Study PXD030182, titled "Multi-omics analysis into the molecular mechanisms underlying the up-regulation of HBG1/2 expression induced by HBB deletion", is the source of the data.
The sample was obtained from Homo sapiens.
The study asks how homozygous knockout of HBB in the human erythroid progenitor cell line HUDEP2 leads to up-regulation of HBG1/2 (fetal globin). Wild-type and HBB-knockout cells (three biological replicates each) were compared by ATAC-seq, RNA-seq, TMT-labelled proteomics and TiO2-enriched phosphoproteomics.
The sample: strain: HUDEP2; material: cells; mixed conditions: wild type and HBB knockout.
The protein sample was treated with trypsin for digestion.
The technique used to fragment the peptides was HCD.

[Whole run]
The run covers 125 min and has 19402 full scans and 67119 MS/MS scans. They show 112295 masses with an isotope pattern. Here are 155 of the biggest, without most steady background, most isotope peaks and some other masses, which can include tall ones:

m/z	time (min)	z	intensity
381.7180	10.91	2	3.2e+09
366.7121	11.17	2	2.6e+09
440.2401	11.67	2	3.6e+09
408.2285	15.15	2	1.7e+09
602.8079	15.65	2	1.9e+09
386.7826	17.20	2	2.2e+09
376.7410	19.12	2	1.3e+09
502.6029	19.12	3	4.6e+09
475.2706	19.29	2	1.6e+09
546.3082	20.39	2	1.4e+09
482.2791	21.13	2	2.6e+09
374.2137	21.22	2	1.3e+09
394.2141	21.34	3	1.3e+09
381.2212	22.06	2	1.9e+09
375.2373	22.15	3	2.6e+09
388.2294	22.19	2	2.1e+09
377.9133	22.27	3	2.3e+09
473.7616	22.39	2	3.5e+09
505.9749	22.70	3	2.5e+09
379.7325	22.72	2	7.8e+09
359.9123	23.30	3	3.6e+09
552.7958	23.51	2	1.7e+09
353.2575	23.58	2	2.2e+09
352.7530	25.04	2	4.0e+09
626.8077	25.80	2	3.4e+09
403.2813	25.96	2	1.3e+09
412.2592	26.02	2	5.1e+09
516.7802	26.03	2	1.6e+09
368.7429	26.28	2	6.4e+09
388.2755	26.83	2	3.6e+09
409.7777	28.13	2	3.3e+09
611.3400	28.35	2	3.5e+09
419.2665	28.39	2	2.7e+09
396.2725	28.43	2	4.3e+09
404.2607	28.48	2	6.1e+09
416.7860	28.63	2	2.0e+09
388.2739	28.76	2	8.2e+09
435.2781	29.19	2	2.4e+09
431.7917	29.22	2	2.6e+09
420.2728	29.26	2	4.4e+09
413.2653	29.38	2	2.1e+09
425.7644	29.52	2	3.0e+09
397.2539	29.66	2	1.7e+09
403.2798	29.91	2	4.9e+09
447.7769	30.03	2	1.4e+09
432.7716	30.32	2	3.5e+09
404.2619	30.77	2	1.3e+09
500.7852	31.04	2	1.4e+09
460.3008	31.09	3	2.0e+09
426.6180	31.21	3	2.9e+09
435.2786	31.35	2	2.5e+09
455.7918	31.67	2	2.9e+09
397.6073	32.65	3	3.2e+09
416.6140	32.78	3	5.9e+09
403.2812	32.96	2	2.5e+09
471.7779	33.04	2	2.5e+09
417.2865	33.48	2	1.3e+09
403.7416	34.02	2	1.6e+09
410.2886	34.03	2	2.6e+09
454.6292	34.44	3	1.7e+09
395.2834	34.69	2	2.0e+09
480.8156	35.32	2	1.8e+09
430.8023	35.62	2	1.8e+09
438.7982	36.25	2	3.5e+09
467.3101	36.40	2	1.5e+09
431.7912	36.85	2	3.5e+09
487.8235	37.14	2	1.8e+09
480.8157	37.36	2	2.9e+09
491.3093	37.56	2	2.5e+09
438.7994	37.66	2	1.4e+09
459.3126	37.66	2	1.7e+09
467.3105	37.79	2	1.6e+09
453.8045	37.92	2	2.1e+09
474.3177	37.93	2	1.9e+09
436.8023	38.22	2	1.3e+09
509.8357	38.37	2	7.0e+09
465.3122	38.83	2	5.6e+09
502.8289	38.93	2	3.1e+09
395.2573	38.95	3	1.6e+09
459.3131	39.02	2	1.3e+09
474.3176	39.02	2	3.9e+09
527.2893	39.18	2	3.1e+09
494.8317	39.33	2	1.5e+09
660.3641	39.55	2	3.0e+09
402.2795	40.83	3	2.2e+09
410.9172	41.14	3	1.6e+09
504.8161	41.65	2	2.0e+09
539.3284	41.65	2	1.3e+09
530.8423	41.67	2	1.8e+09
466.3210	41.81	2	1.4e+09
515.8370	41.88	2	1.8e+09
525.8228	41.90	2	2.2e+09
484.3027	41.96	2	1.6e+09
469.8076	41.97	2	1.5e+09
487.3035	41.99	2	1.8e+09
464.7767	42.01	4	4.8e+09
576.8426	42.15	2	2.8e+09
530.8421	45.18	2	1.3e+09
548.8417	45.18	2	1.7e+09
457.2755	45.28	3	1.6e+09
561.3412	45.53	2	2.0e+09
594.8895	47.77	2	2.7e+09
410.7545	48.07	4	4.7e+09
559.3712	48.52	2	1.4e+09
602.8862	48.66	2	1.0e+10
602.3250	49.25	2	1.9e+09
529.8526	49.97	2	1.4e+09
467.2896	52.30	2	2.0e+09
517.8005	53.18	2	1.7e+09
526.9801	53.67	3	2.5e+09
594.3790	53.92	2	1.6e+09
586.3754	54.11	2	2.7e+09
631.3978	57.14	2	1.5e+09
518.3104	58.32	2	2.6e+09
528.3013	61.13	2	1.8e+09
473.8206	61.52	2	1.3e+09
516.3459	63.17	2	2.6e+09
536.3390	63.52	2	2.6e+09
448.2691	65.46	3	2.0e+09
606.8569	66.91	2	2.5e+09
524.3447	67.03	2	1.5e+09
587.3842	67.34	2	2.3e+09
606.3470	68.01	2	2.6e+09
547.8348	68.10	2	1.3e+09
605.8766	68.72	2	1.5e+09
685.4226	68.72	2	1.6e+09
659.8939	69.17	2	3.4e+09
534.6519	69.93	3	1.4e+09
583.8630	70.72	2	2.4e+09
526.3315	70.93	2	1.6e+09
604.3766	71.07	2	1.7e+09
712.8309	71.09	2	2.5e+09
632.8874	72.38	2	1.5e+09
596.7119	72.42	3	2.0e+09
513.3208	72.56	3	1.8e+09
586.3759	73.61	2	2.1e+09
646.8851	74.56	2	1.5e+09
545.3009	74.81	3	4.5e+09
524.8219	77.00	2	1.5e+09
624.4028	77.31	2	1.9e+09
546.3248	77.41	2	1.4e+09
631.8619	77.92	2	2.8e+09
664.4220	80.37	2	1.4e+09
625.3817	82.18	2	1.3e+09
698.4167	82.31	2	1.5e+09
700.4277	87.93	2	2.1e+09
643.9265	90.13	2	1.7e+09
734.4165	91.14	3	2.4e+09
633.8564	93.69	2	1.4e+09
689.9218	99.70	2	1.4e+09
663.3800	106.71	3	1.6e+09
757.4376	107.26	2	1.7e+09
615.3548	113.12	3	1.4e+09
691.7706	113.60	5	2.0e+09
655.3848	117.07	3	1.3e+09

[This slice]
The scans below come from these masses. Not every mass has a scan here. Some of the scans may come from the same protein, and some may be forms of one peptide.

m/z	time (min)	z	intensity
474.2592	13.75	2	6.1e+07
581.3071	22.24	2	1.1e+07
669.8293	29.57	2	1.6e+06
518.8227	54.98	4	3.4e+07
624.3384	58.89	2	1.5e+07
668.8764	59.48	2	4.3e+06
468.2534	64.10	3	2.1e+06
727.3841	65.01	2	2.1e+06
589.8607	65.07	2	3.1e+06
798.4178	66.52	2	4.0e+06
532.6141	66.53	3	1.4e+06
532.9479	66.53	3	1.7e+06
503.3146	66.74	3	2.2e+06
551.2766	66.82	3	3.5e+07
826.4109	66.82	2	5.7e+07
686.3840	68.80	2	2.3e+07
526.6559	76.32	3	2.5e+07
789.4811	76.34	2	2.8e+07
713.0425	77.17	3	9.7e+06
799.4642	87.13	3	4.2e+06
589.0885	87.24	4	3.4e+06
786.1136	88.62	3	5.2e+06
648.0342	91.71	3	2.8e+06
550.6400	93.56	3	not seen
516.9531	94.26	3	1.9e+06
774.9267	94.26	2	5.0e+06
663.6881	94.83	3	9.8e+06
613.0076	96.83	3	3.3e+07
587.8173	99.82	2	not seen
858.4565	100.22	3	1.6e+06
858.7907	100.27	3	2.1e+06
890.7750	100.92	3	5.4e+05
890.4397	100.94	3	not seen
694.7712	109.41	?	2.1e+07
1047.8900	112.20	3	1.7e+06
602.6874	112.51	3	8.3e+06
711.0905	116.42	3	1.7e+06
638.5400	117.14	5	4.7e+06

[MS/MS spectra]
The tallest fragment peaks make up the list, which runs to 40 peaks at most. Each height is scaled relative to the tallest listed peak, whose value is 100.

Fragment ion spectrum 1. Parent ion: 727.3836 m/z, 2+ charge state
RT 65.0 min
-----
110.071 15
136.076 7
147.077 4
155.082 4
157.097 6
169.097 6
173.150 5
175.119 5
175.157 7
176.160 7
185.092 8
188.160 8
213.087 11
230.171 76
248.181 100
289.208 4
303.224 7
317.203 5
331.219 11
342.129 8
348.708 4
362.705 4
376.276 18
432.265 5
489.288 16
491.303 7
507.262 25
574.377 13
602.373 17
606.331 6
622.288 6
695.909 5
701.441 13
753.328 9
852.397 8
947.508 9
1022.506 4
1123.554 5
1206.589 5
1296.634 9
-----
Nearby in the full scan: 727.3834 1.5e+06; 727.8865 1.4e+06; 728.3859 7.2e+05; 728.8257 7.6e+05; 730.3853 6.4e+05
Potential peptides: not identified

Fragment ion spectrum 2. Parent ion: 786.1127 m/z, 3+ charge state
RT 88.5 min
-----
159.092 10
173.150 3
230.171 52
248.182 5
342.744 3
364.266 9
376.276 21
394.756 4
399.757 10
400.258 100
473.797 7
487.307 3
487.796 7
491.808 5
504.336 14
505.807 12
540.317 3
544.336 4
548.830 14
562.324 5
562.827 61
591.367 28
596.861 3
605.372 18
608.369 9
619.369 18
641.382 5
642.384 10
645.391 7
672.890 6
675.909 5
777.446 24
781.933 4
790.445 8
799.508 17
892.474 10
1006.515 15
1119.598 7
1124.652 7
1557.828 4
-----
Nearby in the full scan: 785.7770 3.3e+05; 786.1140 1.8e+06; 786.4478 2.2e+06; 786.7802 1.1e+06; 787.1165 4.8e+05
Potential peptides:
#1 [TMT6plex]-PK[TMT6plex]DPNNLLNDWSQK[TMT6plex]	very strong, 99%
From: 26S proteasome non-ATPase regulatory subunit 12 (PSMD12, O00232)
Peak identities:
400.258 → b3(2+)
562.827 → b6(2+)
230.171 → cleaved tag
591.367 → y3
777.446 → y4
376.276 → y1
619.369 → b7(2+)
799.508 → b3
1006.515 → y6
504.336 → y2
505.807 → b5(2+)
159.092 → imm W
892.474 → y5
790.445 → b10(2+)
1124.652 → b6
1119.598 → y7
675.909 → b8(2+)
781.933 → b10-NH3(2+)
1557.828 → y11
487.307 → y2-NH3
342.744 → b2(2+)

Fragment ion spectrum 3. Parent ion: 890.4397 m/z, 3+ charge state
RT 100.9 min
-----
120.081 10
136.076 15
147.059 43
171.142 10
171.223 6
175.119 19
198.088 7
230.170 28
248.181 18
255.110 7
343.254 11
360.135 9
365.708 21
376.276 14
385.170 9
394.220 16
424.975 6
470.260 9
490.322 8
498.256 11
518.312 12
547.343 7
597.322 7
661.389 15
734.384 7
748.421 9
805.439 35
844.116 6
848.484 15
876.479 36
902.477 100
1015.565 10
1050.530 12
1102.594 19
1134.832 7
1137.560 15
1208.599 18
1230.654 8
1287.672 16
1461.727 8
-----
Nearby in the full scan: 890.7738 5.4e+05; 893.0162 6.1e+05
Potential peptides:
#1 [+229.1629]-LFGNSGAC[+71.0371]SAC[+71.0371]GQSIPASELVMR	strong, 90%
From: LIM domain transcription factor LMO4 (LMO4, P61968)
Peak identities:
902.477 → y8
876.479 → b7
805.439 → b6
230.170 → cleaved tag
175.119 → y1
1102.594 → y10
1208.599 → b10
1287.672 → y12
661.389 → b4
1137.560 → b9
848.484 → a7
1050.530 → b8
518.312 → y4
343.254 → b1
498.256 → PASEL internal
1015.565 → y9
120.081 → imm F
385.170 → PASE internal
360.135 → C[+71.0371]GQ internal
748.421 → b5
1461.727 → y13
490.322 → b2
1230.654 → y11
597.322 → PASELV internal
547.343 → b3
734.384 → y6

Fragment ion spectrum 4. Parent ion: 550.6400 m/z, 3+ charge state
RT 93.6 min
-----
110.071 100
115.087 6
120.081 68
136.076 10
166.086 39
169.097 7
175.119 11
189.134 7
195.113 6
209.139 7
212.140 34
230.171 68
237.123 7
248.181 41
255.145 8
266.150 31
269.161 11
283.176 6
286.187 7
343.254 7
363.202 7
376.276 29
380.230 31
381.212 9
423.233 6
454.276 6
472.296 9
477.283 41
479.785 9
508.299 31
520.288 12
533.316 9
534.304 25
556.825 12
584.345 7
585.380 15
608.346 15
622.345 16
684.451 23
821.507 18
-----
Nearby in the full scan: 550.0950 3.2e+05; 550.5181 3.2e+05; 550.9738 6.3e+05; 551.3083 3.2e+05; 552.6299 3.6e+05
Potential peptides:
#1 [TMT6plex]-LELVHHGPMAVAF	very strong, 99%
From: Dipeptidyl peptidase 1 (CTSC, P53634)
Peak identities:
110.071 → imm H
120.081 → imm F
230.171 → cleaved tag
166.086 → y1
508.299 → b7(2+)
684.451 → b4
821.507 → b5
622.345 → b9(2+)
585.380 → b3
556.825 → b8(2+)
479.785 → b6(2+)
472.296 → b2
343.254 → b1
237.123 → y2

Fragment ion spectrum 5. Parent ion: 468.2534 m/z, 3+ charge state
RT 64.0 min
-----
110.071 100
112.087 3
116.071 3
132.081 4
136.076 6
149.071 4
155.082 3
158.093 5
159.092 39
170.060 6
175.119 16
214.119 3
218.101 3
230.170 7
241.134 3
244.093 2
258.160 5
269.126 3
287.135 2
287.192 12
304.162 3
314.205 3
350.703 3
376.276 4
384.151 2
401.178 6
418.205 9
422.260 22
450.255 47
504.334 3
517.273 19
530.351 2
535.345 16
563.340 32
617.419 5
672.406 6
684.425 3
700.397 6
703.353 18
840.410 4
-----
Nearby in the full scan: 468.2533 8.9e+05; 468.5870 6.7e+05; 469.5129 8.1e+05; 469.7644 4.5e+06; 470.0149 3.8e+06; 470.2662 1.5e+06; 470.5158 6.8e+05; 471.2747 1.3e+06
Potential peptides:
#1 [TMT6plex]-GYLHWVNER	very strong, 99%
From: Phosphatidate phosphatase LPIN1 (LPIN1, Q14693)
Peak identities:
110.071 → imm H
450.255 → b2
159.092 → imm W
563.340 → b3
422.260 → a2
517.273 → y4
703.353 → y5
175.119 → y1
535.345 → a3
287.192 → b1
418.205 → y3
230.170 → cleaved tag
136.076 → imm Y
401.178 → y3-NH3
700.397 → b4
672.406 → a4
158.093 → y1-NH3
840.410 → y6
112.087 → imm R-NH3
214.119 → VN internal
350.703 → b4(2+)
304.162 → y2
287.135 → y2-NH3
244.093 → NE internal

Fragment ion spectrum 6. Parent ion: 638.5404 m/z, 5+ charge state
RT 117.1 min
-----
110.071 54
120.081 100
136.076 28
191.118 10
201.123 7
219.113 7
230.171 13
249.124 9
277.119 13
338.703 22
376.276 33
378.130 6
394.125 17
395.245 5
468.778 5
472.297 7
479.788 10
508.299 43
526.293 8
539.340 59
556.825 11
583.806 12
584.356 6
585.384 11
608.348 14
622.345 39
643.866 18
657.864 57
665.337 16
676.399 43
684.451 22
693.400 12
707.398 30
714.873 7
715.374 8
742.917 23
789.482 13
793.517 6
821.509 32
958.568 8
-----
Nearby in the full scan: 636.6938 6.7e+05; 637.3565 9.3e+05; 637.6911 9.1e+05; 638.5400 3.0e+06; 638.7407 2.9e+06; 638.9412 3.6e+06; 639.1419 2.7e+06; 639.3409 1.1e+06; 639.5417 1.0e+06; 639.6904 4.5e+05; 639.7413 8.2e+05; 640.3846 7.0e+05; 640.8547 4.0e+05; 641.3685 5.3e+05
Relative to scan 4, the neutral mass is about 1538.77 Da heavier. Shared peaks include scan 4's b2, b3, b4, b5, b6(2+), b7(2+), b8(2+) and b9(2+).
Potential peptides:
#1 [TMT6plex]-LELVHHGPMAVAFEVYDDFLHYK[TMT6plex]	very strong, 99%
From: Dipeptidyl peptidase 1 (CTSC, P53634)
Peak identities:
120.081 → imm F
539.340 → y2
657.864 → b10(2+)
110.071 → imm H
676.399 → y3
508.299 → b7(2+)
622.345 → b9(2+)
376.276 → y1
821.509 → b5
707.398 → b11(2+)
136.076 → imm Y
742.917 → b12(2+)
338.703 → y3(2+)
684.451 → b4
394.125 → YDD internal
665.337 → y8(2+)
277.119 → FE internal
230.171 → cleaved tag
789.482 → y4
583.806 → y7(2+)
585.384 → b3
556.825 → b8(2+)
191.118 → AF-CO internal
479.788 → b6(2+)
249.124 → FE-CO internal
715.374 → y9(2+) isotope
958.568 → b6
526.293 → y6(2+)
714.873 → y9(2+)
472.297 → b2
219.113 → AF internal
793.517 → a5
378.130 → DDF internal
468.778 → y5(2+)
395.245 → y4(2+)

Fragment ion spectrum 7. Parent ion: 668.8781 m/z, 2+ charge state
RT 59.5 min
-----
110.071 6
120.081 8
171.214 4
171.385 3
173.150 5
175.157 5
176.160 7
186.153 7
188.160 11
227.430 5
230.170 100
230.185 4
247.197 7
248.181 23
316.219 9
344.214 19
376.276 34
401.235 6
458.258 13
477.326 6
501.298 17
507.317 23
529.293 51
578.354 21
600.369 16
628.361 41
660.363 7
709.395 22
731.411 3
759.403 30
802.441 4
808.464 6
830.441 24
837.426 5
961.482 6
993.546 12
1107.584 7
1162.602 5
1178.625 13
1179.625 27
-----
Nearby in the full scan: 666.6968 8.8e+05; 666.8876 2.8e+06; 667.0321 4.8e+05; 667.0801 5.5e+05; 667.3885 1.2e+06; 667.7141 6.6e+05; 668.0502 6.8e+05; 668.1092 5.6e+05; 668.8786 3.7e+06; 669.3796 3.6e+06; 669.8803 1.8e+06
Potential peptides:
#1 [TMT6plex]-NGGAVMAMK[TMT6plex]	very strong, 99%
From: Proteasome subunit beta type-3 (PSMB3, P49720)
Peak identities:
230.170 → cleaved tag
529.293 → b4
628.361 → b5
376.276 → y1
759.403 → b6
830.441 → b7
507.317 → y2
709.395 → y4
578.354 → y3
344.214 → b1
501.298 → a4
600.369 → a5
458.258 → b3
993.546 → y8
316.219 → a1
660.363 → parent-NH3(2+)
961.482 → b8
401.235 → b2
808.464 → y5
802.441 → a7
731.411 → a6

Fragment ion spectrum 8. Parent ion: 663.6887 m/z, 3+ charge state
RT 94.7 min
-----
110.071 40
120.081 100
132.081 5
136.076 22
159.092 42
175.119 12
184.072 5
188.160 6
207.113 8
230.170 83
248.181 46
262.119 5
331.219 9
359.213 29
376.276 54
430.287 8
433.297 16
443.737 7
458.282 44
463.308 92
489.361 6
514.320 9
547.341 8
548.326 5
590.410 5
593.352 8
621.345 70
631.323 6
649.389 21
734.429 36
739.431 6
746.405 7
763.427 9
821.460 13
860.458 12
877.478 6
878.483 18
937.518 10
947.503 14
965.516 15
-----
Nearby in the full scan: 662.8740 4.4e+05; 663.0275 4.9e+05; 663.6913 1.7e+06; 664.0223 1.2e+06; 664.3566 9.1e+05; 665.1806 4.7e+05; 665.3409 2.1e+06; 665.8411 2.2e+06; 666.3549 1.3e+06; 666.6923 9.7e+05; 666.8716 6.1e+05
Potential peptides:
#1 [TMT6plex]-EVYLSGSFNNWSK[TMT6plex]	very strong, 99%
From: 5'-AMP-activated protein kinase subunit beta-1 (PRKAB1, Q9Y478)
Peak identities:
120.081 → imm F
463.308 → y2
230.170 → cleaved tag
621.345 → b3
376.276 → y1
458.282 → b2
159.092 → imm W
734.429 → b4
359.213 → b1
136.076 → imm Y
649.389 → y3
878.483 → b6
965.516 → b7
947.503 → b7-H2O
821.460 → b5
937.518 → a7
763.427 → y4
331.219 → a1
430.287 → a2
593.352 → a3
746.405 → y4-NH3
877.478 → y5
262.119 → FN internal

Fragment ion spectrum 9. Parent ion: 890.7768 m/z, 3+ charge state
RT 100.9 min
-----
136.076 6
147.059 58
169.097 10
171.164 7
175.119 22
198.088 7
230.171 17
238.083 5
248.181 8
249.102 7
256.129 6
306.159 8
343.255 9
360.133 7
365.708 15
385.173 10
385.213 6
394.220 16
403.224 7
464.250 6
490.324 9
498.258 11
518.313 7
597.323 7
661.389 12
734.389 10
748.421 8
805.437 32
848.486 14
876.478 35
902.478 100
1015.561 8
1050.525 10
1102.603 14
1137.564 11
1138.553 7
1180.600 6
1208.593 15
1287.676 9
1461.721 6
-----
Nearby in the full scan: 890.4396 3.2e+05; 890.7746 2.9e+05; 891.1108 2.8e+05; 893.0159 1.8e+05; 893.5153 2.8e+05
Potential peptides:
#1 [+229.1629]-LFGNSGAC[+71.0371]SAC[+71.0371]GQSIPASELVMR as its M+1 isotope	strong, 90%
From: LIM domain transcription factor LMO4 (LMO4, P61968)
Peak identities:
902.478 → y8
876.478 → b7
805.437 → b6
175.119 → y1
230.171 → cleaved tag
1208.593 → b10
1102.603 → y10
848.486 → a7
661.389 → b4
498.258 → PASEL internal
1137.564 → b9
734.389 → y6
1050.525 → b8
385.173 → PASE internal
169.097 → PA internal
490.324 → b2
1287.676 → y12
343.255 → b1
1015.561 → y9
748.421 → b5
306.159 → y2
597.323 → PASELV internal
360.133 → C[+71.0371]GQ internal
518.313 → y4
1180.600 → a10
1461.721 → y13
256.129 → PAS internal

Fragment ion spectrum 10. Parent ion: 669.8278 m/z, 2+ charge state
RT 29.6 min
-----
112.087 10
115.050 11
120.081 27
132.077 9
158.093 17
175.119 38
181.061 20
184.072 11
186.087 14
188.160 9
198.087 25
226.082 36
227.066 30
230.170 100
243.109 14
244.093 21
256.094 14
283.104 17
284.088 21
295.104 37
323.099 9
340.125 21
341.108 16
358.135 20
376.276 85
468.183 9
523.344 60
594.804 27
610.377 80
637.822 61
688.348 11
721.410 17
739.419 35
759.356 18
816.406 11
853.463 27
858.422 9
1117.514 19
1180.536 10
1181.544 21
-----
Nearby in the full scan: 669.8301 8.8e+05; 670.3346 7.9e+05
Potential peptides:
#1 QDGGQNESFK[TMT6plex]	very strong, 99%
From: Probable ATP-dependent RNA helicase DDX46 (DDX46, Q7L014)
Peak identities:
230.170 → cleaved tag
376.276 → y1
610.377 → y3
523.344 → y2
226.082 → b2-H2O
739.419 → y4
227.066 → b2-NH3
120.081 → imm F
853.463 → y5
284.088 → b3-NH3
244.093 → b2
340.125 → b4-H2O
358.135 → b4
283.104 → b3-H2O
721.410 → y4-H2O
158.093 → GQ-CO internal
341.108 → b4-NH3
186.087 → GQ internal
243.109 → QN internal
115.050 → GG internal
468.183 → b5-H2O

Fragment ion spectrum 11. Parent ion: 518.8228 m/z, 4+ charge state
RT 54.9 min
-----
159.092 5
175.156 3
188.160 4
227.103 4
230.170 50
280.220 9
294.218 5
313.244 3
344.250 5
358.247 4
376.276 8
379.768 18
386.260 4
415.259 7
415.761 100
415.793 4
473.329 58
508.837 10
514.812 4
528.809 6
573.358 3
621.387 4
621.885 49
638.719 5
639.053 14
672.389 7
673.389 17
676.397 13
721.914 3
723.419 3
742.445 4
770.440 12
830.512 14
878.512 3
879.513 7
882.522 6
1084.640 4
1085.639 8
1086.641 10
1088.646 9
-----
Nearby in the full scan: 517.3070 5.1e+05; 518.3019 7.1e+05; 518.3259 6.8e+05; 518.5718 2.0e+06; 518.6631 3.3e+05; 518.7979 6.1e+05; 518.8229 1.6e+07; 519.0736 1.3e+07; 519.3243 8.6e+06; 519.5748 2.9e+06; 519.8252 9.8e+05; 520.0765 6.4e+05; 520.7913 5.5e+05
Potential peptides:
#1 [TMT6plex]-K[TMT6plex]QDPEWK[TMT6plex]PK[TMT6plex]	very strong, 99%
From: Coiled-coil domain-containing protein 50 (CCDC50, Q8IVM0)
Peak identities:
415.761 → b3(2+)
473.329 → y2
230.170 → cleaved tag
621.885 → y6(2+)
673.389 → EWK[TMT6plex] internal
830.512 → b3
770.440 → PEWK[TMT6plex] internal
508.837 → y4(2+)
376.276 → y1
528.809 → b5(2+)
159.092 → imm W
294.218 → b1(2+)
358.247 → b2(2+)
227.103 → PE internal
415.793 → y3(2+)
573.358 → y5(2+)

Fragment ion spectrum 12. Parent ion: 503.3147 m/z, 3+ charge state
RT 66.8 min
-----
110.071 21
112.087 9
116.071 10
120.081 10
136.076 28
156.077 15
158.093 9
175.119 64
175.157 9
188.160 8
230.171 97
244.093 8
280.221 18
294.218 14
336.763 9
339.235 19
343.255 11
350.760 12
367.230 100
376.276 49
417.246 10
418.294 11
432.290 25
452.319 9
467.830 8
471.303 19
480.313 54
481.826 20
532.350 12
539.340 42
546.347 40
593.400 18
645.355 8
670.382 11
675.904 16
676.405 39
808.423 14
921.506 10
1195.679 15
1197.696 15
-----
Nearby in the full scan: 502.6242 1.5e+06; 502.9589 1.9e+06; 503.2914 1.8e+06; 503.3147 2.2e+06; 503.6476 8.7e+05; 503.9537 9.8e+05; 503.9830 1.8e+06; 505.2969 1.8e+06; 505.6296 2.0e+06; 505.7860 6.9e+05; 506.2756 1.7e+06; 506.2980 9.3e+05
Potential peptides:
#1 [TMT6plex]-K[TMT6plex]IYVEIER	very strong, 99%
From: 26S proteasome non-ATPase regulatory subunit 12 (PSMD12, O00232)
Peak identities:
230.171 → cleaved tag
175.119 → y1
546.347 → b5(2+)
136.076 → imm Y
432.290 → b3(2+)
481.826 → b4(2+)
294.218 → b1(2+)
808.423 → y6
350.760 → b2(2+)
417.246 → y3
921.506 → y7
158.093 → y1-NH3
112.087 → imm R-NH3
645.355 → y5

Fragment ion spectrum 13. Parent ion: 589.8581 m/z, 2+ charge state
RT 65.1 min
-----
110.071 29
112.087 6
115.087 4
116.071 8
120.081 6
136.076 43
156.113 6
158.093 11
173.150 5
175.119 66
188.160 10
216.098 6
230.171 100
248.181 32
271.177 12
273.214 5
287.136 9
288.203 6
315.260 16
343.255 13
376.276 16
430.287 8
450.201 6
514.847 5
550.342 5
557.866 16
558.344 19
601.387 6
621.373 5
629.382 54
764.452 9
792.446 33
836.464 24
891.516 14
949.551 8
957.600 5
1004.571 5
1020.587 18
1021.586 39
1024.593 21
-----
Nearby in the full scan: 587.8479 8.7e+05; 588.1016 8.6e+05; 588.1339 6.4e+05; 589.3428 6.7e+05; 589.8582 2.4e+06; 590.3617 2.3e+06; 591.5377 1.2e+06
Potential peptides:
#1 [TMT6plex]-ISQAYVIR	very strong, 99%
From: Multifunctional procollagen lysine hydroxylase and glycosyltransferase LH3 (PLOD3, O60568)
Peak identities:
230.171 → cleaved tag
175.119 → y1
629.382 → b4
136.076 → imm Y
792.446 → b5
836.464 → y7
558.344 → b3
315.260 → a1
891.516 → b6
343.255 → b1
271.177 → y2-NH3
158.093 → y1-NH3
287.136 → SQA internal
764.452 → a5
430.287 → b2
216.098 → SQ internal
450.201 → SQAY internal
288.203 → y2
112.087 → imm R-NH3
601.387 → a4
621.373 → y5

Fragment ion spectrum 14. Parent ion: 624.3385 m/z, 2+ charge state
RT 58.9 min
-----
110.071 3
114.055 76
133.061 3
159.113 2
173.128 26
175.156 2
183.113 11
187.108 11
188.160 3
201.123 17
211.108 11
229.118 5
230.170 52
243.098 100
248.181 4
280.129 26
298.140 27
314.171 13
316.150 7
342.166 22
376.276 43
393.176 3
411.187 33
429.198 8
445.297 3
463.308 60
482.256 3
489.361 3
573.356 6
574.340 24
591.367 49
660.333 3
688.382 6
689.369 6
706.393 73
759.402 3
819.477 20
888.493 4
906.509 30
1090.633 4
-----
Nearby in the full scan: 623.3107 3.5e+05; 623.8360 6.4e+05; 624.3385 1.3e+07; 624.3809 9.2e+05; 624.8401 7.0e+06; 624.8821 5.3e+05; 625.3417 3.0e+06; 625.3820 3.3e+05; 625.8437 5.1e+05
Potential peptides:
#1 [Acetyl]-AEVSIDQSK[TMT6plex]	very strong, 99%
From: Coiled-coil domain-containing protein 50 (CCDC50, Q8IVM0)
Peak identities:
243.098 → b2
114.055 → b1
706.393 → y4
463.308 → y2
230.170 → cleaved tag
591.367 → y3
376.276 → y1
411.187 → b4-H2O
906.509 → y6
298.140 → EVS-H2O internal
173.128 → SI-CO internal
574.340 → y3-NH3
342.166 → b3
819.477 → y5
201.123 → SI internal
314.171 → a3
183.113 → SI-H2O internal
187.108 → VS internal
211.108 → EV-H2O internal
429.198 → b4
316.150 → EVS internal
573.356 → y3-H2O
689.369 → y4-NH3
688.382 → y4-H2O
229.118 → EV internal
888.493 → y6-H2O
445.297 → y2-H2O
159.113 → VS-CO internal

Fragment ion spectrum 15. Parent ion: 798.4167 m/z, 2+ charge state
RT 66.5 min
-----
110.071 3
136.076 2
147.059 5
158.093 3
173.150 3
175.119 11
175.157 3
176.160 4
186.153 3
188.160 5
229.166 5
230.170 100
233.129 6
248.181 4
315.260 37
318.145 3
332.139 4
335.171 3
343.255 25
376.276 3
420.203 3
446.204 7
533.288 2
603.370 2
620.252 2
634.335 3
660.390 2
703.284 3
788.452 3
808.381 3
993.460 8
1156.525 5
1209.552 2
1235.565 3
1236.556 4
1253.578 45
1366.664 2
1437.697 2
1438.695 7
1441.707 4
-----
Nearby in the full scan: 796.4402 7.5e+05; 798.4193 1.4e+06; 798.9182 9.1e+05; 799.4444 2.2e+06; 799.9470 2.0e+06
Potential peptides:
#1 [+229.1629]-IPYGQC[+71.0371]TIAC[+71.0371]R	strong, 90%
From: Signal peptide peptidase-like 2A (SPPL2A, Q8TCT8)
Peak identities:
230.170 → cleaved tag
1253.578 → y10
315.260 → a1
343.255 → b1
175.119 → y1
993.460 → y8
446.204 → PYGQ internal
1156.525 → y9
1236.556 → y10-NH3
332.139 → y2-NH3
808.381 → y6
788.452 → b5
1235.565 → y10-H2O
420.203 → y3
634.335 → y5
158.093 → y1-NH3
318.145 → PYG internal
136.076 → imm Y
660.390 → b4
533.288 → y4
603.370 → b3
620.252 → PYGQC[+71.0371] internal

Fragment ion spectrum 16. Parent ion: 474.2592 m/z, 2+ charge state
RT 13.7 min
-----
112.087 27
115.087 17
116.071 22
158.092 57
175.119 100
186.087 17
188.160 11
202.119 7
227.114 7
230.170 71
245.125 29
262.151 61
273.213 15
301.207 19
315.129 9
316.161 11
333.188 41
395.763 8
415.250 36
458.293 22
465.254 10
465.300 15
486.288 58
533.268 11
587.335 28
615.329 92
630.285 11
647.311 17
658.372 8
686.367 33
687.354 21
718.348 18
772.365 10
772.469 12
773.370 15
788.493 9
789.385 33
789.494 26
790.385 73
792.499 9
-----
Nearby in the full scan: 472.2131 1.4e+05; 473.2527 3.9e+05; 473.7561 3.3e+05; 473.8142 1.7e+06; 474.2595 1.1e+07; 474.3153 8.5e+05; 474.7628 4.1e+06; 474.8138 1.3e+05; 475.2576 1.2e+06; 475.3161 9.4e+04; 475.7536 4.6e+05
Potential peptides:
#1 [TMT6plex]-ANAEASR	very strong, 99%
From: Polyglutamine-binding protein 1 (PQBP1, O60828)
Peak identities:
175.119 → y1
615.329 → b4
230.170 → cleaved tag
262.151 → y2
486.288 → b3
158.092 → y1-NH3
333.188 → y3
415.250 → b2
686.367 → b5
245.125 → y2-NH3
587.335 → a4
112.087 → imm R-NH3
458.293 → a3
301.207 → b1
647.311 → y6
186.087 → NA internal
273.213 → a1
630.285 → y6-NH3
316.161 → y3-NH3
533.268 → y5
465.254 → parent-H2O(2+)
315.129 → NAE internal
658.372 → a5

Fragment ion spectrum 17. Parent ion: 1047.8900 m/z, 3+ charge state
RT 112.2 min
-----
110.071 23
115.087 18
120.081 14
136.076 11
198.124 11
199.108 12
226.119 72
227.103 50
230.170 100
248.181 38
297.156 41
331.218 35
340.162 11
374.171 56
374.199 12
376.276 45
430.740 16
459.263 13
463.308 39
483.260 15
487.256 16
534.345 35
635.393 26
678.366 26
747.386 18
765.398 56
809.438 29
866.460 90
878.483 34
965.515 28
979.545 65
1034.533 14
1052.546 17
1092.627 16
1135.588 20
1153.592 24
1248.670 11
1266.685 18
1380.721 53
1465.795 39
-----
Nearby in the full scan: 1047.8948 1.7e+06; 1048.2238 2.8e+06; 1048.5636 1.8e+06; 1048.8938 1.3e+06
Potential peptides:
#1 [+229.1629]-TPSYSISSTLNPQAPEFILGC[+71.0371]TASK[+229.1629]	strong, 90%
From: Ubiquitin carboxyl-terminal hydrolase 10 (USP10, Q14694)
Peak identities:
230.170 → cleaved tag
866.460 → y6
226.119 → PQ internal
979.545 → y7
374.171 → PEF internal
765.398 → b5
1380.721 → b11
227.103 → PE internal
376.276 → y1
297.156 → PQA internal
1465.795 → y11
463.308 → y2
534.345 → y3
331.218 → b1
878.483 → b6
809.438 → y5
965.515 → b7
678.366 → b4
635.393 → y4
1153.592 → b9
1135.588 → b9-H2O
747.386 → b5-H2O
1266.685 → b10
1052.546 → b8
1092.627 → y8
487.256 → PEFI internal
1034.533 → b8-H2O
120.081 → imm F
199.108 → PE-CO internal
1248.670 → b10-H2O
198.124 → PQ-CO internal
340.162 → NPQ internal
136.076 → imm Y

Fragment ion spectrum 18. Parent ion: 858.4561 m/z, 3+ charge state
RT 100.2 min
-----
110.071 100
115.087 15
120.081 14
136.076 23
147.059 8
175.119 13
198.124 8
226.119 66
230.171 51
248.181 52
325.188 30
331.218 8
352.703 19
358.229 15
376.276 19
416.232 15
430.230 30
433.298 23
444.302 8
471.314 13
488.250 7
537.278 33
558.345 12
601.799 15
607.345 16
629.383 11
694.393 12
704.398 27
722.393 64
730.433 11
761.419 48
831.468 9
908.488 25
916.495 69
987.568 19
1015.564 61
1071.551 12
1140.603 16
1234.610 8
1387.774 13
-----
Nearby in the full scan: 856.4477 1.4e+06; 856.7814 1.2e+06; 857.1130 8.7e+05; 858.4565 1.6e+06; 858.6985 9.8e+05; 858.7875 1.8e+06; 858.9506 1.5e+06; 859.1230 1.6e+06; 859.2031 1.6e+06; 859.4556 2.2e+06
Potential peptides:
#1 [+229.1629]-QLSATEGVPQVYYFGPC[+71.0371]GK[+229.1629]	strong, 90%
From: Casein kinase I isoform gamma-2 (CSNK1G2, P78368)
Peak identities:
916.495 → b7
226.119 → PQ internal
1015.564 → b8
230.171 → cleaved tag
761.419 → y5
325.188 → VPQ internal
704.398 → y4
908.488 → y6
433.298 → y2
136.076 → imm Y
352.703 → y4(2+)
376.276 → y1
987.568 → a8
607.345 → y3
358.229 → b1
120.081 → imm F
471.314 → b2
558.345 → b3
1071.551 → y7
730.433 → b5
629.383 → b4
1234.610 → y8
198.124 → PQ-CO internal
488.250 → PQVY internal

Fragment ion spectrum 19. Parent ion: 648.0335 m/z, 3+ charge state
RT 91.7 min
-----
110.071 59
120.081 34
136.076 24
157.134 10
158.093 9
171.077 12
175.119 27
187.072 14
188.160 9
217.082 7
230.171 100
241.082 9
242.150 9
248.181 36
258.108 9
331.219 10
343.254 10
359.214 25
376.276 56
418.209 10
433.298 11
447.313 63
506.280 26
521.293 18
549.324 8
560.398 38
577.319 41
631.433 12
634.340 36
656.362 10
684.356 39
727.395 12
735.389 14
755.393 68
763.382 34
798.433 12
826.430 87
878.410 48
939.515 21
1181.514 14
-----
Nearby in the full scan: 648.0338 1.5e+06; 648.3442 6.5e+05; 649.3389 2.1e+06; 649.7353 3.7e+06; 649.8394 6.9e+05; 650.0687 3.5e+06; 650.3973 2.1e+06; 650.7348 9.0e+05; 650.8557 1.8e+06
Potential peptides:
#1 [TMT6plex]-FGSYAAIQENALAK[TMT6plex] as its M+1 isotope	strong, 95%
From: Phospholipase D1 (PLD1, Q13393)
Peak identities:
230.171 → cleaved tag
826.430 → b6
755.393 → b5
447.313 → y2
376.276 → y1
684.356 → b4
560.398 → y3
120.081 → imm F
136.076 → imm Y
939.515 → b7
521.293 → b3
727.395 → a5
631.433 → y4
798.433 → a6
656.362 → a4
242.150 → IQ internal
258.108 → QE internal
549.324 → y8-H2O(2+)

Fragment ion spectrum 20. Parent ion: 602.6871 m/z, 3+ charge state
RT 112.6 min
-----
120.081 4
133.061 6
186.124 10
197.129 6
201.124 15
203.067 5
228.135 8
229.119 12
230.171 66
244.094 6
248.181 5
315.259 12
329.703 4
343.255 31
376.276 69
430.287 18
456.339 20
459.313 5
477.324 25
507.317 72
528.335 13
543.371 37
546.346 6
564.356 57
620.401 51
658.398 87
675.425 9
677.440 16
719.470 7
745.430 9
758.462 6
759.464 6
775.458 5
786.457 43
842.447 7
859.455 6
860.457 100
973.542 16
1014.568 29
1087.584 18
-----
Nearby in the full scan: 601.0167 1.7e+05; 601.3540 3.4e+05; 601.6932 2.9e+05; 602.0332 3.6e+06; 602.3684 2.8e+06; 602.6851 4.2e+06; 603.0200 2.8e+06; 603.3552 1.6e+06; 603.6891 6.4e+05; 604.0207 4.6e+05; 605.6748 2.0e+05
Potential peptides:
#1 [TMT6plex]-LLSDSDLNVLMK[TMT6plex]	very strong, 99%
From: Armadillo repeat-containing protein 8 (ARMC8, Q8IUR7)
Peak identities:
860.457 → b6
658.398 → b4
507.317 → y2
376.276 → y1
230.171 → cleaved tag
620.401 → y3
543.371 → b3
343.255 → b1
456.339 → b2
1087.584 → b8
973.542 → b7
201.124 → LS internal
229.119 → DL internal
315.259 → a1
745.430 → b5
228.135 → LN internal
719.470 → y4
842.447 → b6-H2O
203.067 → SD internal
Probable second peptide in the scan: [TMT6plex]-ISLDQIDLLSTK[TMT6plex], charge 3, m/z 602.03; its peaks: b2 430.287, y2 477.324, y3 564.356, y4 677.440, b5 786.457, b7 1014.568

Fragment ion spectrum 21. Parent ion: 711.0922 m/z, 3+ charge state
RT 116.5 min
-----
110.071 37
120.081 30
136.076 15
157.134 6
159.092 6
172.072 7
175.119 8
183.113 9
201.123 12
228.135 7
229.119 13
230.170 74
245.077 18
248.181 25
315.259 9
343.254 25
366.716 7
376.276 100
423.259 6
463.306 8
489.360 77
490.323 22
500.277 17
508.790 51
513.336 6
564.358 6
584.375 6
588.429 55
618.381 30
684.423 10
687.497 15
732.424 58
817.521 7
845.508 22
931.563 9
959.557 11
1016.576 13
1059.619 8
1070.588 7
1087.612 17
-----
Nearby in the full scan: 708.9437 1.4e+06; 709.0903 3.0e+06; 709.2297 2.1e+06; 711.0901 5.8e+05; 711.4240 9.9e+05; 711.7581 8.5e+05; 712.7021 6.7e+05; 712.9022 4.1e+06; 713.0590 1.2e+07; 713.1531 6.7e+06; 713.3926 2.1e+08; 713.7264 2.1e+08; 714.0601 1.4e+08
Potential peptides:
#1 [TMT6plex]-IFQNLNGALDEVVLK[TMT6plex]	very strong, 99%
From: Multifunctional procollagen lysine hydroxylase and glycosyltransferase LH3 (PLOD3, O60568)
Peak identities:
376.276 → y1
489.360 → y2
230.170 → cleaved tag
732.424 → b4
588.429 → y3
618.381 → b3
120.081 → imm F
343.254 → b1
490.323 → b2
845.508 → b5
245.077 → DE internal
1087.612 → b8
687.497 → y4
229.119 → LD internal
1016.576 → b7
201.123 → LD-CO internal
959.557 → b6
931.563 → y6
315.259 → a1
1059.619 → a8
172.072 → NG internal
1070.588 → b8-NH3
228.135 → NL internal

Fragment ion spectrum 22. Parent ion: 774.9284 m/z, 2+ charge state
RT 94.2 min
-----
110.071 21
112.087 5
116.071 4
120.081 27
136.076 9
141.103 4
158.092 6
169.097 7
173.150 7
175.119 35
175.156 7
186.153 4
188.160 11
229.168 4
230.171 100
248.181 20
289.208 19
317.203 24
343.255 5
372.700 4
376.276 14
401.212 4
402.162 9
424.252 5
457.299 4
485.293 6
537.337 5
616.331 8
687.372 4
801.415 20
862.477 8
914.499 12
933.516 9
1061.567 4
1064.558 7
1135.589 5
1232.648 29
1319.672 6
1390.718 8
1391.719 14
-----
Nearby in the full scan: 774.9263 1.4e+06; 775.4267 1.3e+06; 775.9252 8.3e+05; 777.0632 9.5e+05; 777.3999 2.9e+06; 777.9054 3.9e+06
Potential peptides:
#1 [TMT6plex]-SPAMAGGLFAIER	very strong, 99%
From: N-acetylgalactosaminyltransferase 7 (GALNT7, Q86SF2)
Peak identities:
230.171 → cleaved tag
175.119 → y1
1232.648 → y12
120.081 → imm F
317.203 → b1
801.415 → b7
289.208 → a1
914.499 → b8
933.516 → y9
616.331 → b4
862.477 → y8
1064.558 → y10
169.097 → PA internal
158.092 → y1-NH3
485.293 → b3
1135.589 → y11
112.087 → imm R-NH3
687.372 → b5
1061.567 → b9
457.299 → a3
141.103 → PA-CO internal

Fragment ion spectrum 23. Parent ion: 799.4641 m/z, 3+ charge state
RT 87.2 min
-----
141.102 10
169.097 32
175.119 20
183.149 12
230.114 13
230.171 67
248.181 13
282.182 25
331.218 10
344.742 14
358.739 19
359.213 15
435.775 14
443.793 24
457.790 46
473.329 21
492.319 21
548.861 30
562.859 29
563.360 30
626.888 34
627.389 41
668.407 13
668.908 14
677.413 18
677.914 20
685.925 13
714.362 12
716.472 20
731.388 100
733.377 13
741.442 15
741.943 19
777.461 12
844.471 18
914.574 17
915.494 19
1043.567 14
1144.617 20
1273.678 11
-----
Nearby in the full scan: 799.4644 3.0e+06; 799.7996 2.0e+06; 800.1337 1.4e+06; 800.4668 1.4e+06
Potential peptides:
#1 [TMT6plex]-EK[TMT6plex]PTPIQTQAIPAIMSGR	very strong, 99%
From: Probable ATP-dependent RNA helicase DDX46 (DDX46, Q7L014)
Peak identities:
731.388 → y7
230.171 → cleaved tag
457.790 → b4(2+)
627.389 → b7(2+) isotope
626.888 → b7(2+)
169.097 → PA internal
563.360 → b6(2+) isotope
562.859 → b6(2+)
282.182 → AIP internal
1144.617 → y11
175.119 → y1
677.914 → b8(2+) isotope
716.472 → b2
741.943 → b9(2+) isotope
358.739 → b2(2+)
677.413 → b8(2+)
844.471 → y8
914.574 → b4
741.442 → b9(2+)
359.213 → b1
668.908 → b8-H2O(2+) isotope
1043.567 → y10
230.114 → QT internal
668.407 → b8-H2O(2+)
714.362 → y7-NH3
141.102 → PA-CO internal
331.218 → a1

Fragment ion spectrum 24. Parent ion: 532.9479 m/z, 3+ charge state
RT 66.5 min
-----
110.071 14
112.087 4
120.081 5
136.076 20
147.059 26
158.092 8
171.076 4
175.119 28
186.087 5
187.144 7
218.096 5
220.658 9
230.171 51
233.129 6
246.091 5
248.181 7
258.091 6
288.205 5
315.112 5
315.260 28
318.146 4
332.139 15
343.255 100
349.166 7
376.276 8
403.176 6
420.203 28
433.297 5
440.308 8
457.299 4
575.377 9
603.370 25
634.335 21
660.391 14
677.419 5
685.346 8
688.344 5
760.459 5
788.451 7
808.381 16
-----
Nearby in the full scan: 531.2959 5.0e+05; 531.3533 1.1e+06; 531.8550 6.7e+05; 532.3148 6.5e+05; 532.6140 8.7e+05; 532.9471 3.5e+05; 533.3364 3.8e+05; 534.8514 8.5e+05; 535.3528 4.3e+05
Potential peptides:
#1 [+229.1629]-IPYGQC[+71.0371]TIAC[+71.0371]R as its M+1 isotope	strong, 90%
From: Signal peptide peptidase-like 2A (SPPL2A, Q8TCT8)
Peak identities:
343.255 → b1
230.171 → cleaved tag
420.203 → y3
315.260 → a1
175.119 → y1
603.370 → b3
634.335 → y5
136.076 → imm Y
808.381 → y6
332.139 → y2-NH3
660.391 → b4
575.377 → a3
158.092 → y1-NH3
440.308 → b2
349.166 → y2
788.451 → b5
403.176 → y3-NH3
186.087 → GQ internal
218.096 → AC[+71.0371]-CO internal
246.091 → AC[+71.0371] internal
760.459 → a5
318.146 → PYG internal
112.087 → imm R-NH3

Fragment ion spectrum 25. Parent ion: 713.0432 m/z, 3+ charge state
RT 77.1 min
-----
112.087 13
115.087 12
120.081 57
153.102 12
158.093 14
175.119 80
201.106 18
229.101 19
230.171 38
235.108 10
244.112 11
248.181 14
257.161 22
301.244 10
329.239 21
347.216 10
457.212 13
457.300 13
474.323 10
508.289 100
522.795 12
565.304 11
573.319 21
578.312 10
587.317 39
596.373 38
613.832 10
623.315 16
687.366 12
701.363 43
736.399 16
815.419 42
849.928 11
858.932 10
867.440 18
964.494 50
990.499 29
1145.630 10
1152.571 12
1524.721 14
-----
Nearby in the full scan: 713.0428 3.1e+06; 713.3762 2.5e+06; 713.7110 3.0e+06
Potential peptides:
#1 [+229.1629]-VQRPC[+71.0371]TSTPMIDSFVR	strong, 90%
From: Ubiquitin carboxyl-terminal hydrolase 10 (USP10, Q14694)
Peak identities:
508.289 → y4
175.119 → y1
120.081 → imm F
964.494 → y8
701.363 → b10(2+)
815.419 → b12(2+)
587.317 → b8(2+)
230.171 → cleaved tag
596.373 → b3-NH3
257.161 → y2-NH3
329.239 → b1
229.101 → PM internal
201.106 → PM-CO internal
867.440 → y7
736.399 → y6
623.315 → y5
1524.721 → y13
158.093 → y1-NH3
112.087 → imm R-NH3
457.212 → PMID internal
457.300 → b2
1152.571 → y10
849.928 → b13-H2O(2+)
578.312 → b8-H2O(2+)
235.108 → SF internal
301.244 → a1
347.216 → b4-NH3(2+)
858.932 → b13(2+)

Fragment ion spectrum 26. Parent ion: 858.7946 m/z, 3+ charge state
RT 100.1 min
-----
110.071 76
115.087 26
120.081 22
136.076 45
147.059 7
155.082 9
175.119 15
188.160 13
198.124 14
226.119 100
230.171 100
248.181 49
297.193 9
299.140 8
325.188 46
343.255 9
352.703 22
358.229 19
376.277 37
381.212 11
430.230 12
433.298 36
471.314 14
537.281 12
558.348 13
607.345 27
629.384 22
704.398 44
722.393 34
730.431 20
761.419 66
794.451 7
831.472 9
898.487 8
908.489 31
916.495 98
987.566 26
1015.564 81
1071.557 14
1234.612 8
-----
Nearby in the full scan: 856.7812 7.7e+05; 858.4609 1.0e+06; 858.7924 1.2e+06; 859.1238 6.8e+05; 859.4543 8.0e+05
Potential peptides:
#1 [+229.1629]-QLSATEGVPQVYYFGPC[+71.0371]GK[+229.1629] as its M+1 isotope	strong, 90%
From: Casein kinase I isoform gamma-2 (CSNK1G2, P78368)
Peak identities:
230.171 → cleaved tag
226.119 → PQ internal
916.495 → b7
1015.564 → b8
761.419 → y5
325.188 → VPQ internal
136.076 → imm Y
704.398 → y4
376.277 → y1
433.298 → y2
908.489 → y6
607.345 → y3
987.566 → a8
629.384 → b4
120.081 → imm F
352.703 → y4(2+)
730.431 → b5
358.229 → b1
471.314 → b2
1071.557 → y7
198.124 → PQ-CO internal
558.348 → b3
381.212 → y5(2+)
155.082 → GP internal
898.487 → b7-H2O
1234.612 → y8

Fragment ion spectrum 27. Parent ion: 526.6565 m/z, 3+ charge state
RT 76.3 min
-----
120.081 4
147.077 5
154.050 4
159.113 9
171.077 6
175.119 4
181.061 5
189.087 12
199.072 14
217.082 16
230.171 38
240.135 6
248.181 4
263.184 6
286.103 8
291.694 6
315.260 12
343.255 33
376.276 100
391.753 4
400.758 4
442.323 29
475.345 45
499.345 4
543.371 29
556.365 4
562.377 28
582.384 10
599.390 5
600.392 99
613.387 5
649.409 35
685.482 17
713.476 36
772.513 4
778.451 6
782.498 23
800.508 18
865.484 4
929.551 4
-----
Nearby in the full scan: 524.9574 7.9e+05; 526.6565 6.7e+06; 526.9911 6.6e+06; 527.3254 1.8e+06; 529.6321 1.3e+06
Potential peptides:
#1 [TMT6plex]-IVTGLSESSVK[TMT6plex]	very strong, 99%
From: Armadillo repeat-containing protein 8 (ARMC8, Q8IUR7)
Peak identities:
376.276 → y1
600.392 → b4
475.345 → y2
230.171 → cleaved tag
713.476 → b5
649.409 → y4
343.255 → b1
442.323 → b2
543.371 → b3
562.377 → y3
782.498 → b6-H2O
800.508 → b6
685.482 → a5
217.082 → SE internal
199.072 → SE-H2O internal
315.260 → a1
189.087 → SE-CO internal
582.384 → b4-H2O
778.451 → y5
929.551 → b7
865.484 → y6
772.513 → a6

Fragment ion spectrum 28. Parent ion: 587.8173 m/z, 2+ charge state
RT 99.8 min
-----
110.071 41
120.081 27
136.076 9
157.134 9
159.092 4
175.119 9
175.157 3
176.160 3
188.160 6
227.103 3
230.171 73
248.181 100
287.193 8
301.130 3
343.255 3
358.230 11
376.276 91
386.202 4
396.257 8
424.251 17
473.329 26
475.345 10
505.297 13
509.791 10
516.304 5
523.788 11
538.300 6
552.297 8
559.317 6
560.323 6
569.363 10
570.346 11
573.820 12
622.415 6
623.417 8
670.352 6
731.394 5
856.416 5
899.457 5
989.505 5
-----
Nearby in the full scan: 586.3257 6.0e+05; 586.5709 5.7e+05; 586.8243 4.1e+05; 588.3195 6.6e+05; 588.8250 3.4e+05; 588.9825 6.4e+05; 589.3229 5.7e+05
Potential peptides: no reliable match

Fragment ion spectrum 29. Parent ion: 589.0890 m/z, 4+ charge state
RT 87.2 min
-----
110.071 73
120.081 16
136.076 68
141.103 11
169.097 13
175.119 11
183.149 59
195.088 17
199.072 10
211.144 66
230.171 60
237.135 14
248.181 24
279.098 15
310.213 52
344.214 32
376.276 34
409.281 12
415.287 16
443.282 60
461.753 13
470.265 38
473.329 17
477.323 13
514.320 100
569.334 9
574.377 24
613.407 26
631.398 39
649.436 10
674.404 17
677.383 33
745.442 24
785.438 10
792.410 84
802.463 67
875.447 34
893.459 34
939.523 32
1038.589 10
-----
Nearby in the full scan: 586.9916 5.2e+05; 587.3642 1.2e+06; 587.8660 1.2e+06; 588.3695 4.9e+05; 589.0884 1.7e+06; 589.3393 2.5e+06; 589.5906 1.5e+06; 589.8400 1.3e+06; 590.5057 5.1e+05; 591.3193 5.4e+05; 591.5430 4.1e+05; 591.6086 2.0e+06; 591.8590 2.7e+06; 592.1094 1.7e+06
Potential peptides:
#1 [TMT6plex]-NVAYDTLPIVVHGNGPTK[TMT6plex]	very strong, 99%
From: Multifunctional procollagen lysine hydroxylase and glycosyltransferase LH3 (PLOD3, O60568)
Peak identities:
514.320 → b3
792.410 → b5
110.071 → imm H
136.076 → imm Y
802.463 → y6
211.144 → LP internal
443.282 → b2
230.171 → cleaved tag
183.149 → LP-CO internal
310.213 → PIV internal
631.398 → y4
470.265 → y7(2+)
376.276 → y1
875.447 → b6-H2O
893.459 → b6
677.383 → b4
344.214 → b1
939.523 → y7
574.377 → y3
745.442 → y5
674.404 → y11(2+)
195.088 → HG internal
415.287 → a2
279.098 → YD internal
237.135 → VH internal
461.753 → y7-NH3(2+)
477.323 → y2
409.281 → PIVV internal
785.438 → y6-NH3
1038.589 → y8
569.334 → y9(2+)

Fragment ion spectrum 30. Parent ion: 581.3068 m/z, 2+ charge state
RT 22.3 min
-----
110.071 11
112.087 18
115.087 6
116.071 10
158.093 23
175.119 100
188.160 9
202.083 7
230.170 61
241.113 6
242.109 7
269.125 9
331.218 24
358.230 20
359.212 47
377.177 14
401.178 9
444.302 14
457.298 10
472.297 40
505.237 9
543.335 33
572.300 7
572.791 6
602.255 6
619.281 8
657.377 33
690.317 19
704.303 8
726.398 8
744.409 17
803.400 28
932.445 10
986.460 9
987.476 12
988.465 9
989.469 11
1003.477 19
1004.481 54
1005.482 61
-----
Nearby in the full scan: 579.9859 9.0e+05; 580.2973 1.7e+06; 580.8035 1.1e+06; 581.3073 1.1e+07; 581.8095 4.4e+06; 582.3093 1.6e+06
Potential peptides:
#1 [TMT6plex]-EIANSNER	very strong, 99%
From: Transcription factor AP-4 (TFAP4, Q01664)
Peak identities:
175.119 → y1
230.170 → cleaved tag
359.212 → b1
472.297 → b2
657.377 → b4
543.335 → b3
803.400 → y7
331.218 → a1
158.093 → y1-NH3
690.317 → y6
112.087 → imm R-NH3
744.409 → b5
444.302 → a2
401.178 → y3-NH3
505.237 → y4
726.398 → b5-H2O
619.281 → y5
202.083 → NS internal
572.300 → parent-H2O(2+)
602.255 → y5-NH3
572.791 → parent-NH3(2+)

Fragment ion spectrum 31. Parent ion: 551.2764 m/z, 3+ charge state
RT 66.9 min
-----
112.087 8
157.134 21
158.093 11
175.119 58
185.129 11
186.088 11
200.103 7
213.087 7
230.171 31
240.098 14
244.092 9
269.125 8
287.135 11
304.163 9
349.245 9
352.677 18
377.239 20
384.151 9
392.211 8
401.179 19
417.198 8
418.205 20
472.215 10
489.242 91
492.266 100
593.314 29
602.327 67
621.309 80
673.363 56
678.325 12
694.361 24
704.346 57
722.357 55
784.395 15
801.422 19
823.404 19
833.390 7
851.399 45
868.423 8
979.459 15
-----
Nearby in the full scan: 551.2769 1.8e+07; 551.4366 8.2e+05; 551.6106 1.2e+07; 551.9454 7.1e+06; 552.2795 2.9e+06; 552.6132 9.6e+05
Potential peptides:
#1 [TMT6plex]-FDETEQALANER	very strong, 99%
From: Probable ATP-dependent RNA helicase DDX46 (DDX46, Q7L014)
Peak identities:
492.266 → b2
489.242 → y4
621.309 → b3
602.327 → y5
175.119 → y1
704.346 → b4-H2O
673.363 → y6
722.357 → b4
851.399 → b5
230.171 → cleaved tag
593.314 → a3
694.361 → a4
157.134 → AL-CO internal
377.239 → b1
418.205 → y3
401.179 → y3-NH3
801.422 → y7
823.404 → a5
784.395 → y7-NH3
979.459 → b6
185.129 → AL internal
287.135 → y2-NH3
186.088 → AN internal
158.093 → y1-NH3
472.215 → y4-NH3
349.245 → a1
304.163 → y2
244.092 → NE internal
392.211 → y7-H2O(2+)
112.087 → imm R-NH3
200.103 → QA internal
833.390 → b5-H2O

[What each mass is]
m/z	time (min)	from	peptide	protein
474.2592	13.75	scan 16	[TMT6plex]-ANAEASR	PQBP1
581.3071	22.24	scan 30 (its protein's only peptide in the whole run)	[TMT6plex]-EIANSNER	TFAP4 (rests on one peptide)
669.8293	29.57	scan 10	QDGGQNESFK[TMT6plex]	DDX46
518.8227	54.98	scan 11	[TMT6plex]-K[TMT6plex]QDPEWK[TMT6plex]PK[TMT6plex]	CCDC50
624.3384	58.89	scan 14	[Acetyl]-AEVSIDQSK[TMT6plex]	CCDC50
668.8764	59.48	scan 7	[TMT6plex]-NGGAVMAMK[TMT6plex]	PSMB3
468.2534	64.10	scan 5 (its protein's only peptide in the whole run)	[TMT6plex]-GYLHWVNER	LPIN1 (rests on one peptide)
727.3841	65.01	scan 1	not assigned	-
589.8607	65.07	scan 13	[TMT6plex]-ISQAYVIR	PLOD3
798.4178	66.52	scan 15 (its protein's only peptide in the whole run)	[+229.1629]-IPYGQC[+71.0371]TIAC[+71.0371]R	SPPL2A (rests on one peptide)
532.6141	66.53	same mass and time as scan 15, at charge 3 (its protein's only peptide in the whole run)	[+229.1629]-IPYGQC[+71.0371]TIAC[+71.0371]R	SPPL2A (rests on one peptide)
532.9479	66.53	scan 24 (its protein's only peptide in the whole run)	[+229.1629]-IPYGQC[+71.0371]TIAC[+71.0371]R as its M+1 isotope	SPPL2A (rests on one peptide)
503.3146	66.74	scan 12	[TMT6plex]-K[TMT6plex]IYVEIER	PSMD12
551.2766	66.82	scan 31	[TMT6plex]-FDETEQALANER	DDX46
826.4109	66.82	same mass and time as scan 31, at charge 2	[TMT6plex]-FDETEQALANER	DDX46
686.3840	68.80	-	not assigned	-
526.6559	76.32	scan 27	[TMT6plex]-IVTGLSESSVK[TMT6plex]	ARMC8
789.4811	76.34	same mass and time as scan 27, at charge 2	[TMT6plex]-IVTGLSESSVK[TMT6plex]	ARMC8
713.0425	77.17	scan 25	[+229.1629]-VQRPC[+71.0371]TSTPMIDSFVR	USP10
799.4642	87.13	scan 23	[TMT6plex]-EK[TMT6plex]PTPIQTQAIPAIMSGR	DDX46
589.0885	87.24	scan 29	[TMT6plex]-NVAYDTLPIVVHGNGPTK[TMT6plex]	PLOD3
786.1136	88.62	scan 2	[TMT6plex]-PK[TMT6plex]DPNNLLNDWSQK[TMT6plex]	PSMD12
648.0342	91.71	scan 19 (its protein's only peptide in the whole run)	[TMT6plex]-FGSYAAIQENALAK[TMT6plex] as its M+1 isotope	PLD1 (rests on one peptide)
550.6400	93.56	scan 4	[TMT6plex]-LELVHHGPMAVAF	CTSC
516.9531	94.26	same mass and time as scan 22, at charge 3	[TMT6plex]-SPAMAGGLFAIER	GALNT7
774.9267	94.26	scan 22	[TMT6plex]-SPAMAGGLFAIER	GALNT7
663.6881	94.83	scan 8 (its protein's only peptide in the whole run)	[TMT6plex]-EVYLSGSFNNWSK[TMT6plex]	PRKAB1 (rests on one peptide)
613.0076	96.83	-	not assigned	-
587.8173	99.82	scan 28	not assigned	-
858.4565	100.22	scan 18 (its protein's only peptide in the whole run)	[+229.1629]-QLSATEGVPQVYYFGPC[+71.0371]GK[+229.1629]	CSNK1G2 (rests on one peptide)
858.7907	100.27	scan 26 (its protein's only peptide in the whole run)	[+229.1629]-QLSATEGVPQVYYFGPC[+71.0371]GK[+229.1629] as its M+1 isotope	CSNK1G2 (rests on one peptide)
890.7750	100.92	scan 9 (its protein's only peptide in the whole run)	[+229.1629]-LFGNSGAC[+71.0371]SAC[+71.0371]GQSIPASELVMR as its M+1 isotope	LMO4 (rests on one peptide)
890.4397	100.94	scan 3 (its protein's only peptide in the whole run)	[+229.1629]-LFGNSGAC[+71.0371]SAC[+71.0371]GQSIPASELVMR	LMO4 (rests on one peptide)
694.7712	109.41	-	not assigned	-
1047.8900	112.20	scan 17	[+229.1629]-TPSYSISSTLNPQAPEFILGC[+71.0371]TASK[+229.1629]	USP10
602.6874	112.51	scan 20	[TMT6plex]-LLSDSDLNVLMK[TMT6plex]	ARMC8
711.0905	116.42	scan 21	[TMT6plex]-IFQNLNGALDEVVLK[TMT6plex]	PLOD3
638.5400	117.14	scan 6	[TMT6plex]-LELVHHGPMAVAFEVYDDFLHYK[TMT6plex]	CTSC

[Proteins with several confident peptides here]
- Scans 2 and 12: 2 peptides of 26S proteasome non-ATPase regulatory subunit 12 (PSMD12, O00232). These scans cover residues 135-142 and 418-431 of its 456 residues.
- Scans 4 and 6: 2 peptides of Dipeptidyl peptidase 1 (CTSC, P53634). These scans cover residues 362-384 of its 463 residues.
- Scans 10, 23 and 31: 3 peptides of Probable ATP-dependent RNA helicase DDX46 (DDX46, Q7L014). These scans cover residues 393-410, 780-791 and 921-930 of its 1031 residues.
- Scans 11 and 14: 2 peptides of Coiled-coil domain-containing protein 50 (CCDC50, Q8IVM0). These scans cover residues 2-10 and 232-240 of its 306 residues.
- Scans 13, 21 and 29: 3 peptides of Multifunctional procollagen lysine hydroxylase and glycosyltransferase LH3 (PLOD3, O60568). These scans cover residues 218-232, 242-259 and 461-468 of its 738 residues.
- Scans 17 and 25: 2 peptides of Ubiquitin carboxyl-terminal hydrolase 10 (USP10, Q14694). These scans cover residues 74-98 and 452-467 of its 798 residues.
- Scans 20 and 27: 2 peptides of Armadillo repeat-containing protein 8 (ARMC8, Q8IUR7). These scans cover residues 389-399 and 519-530 of its 673 residues.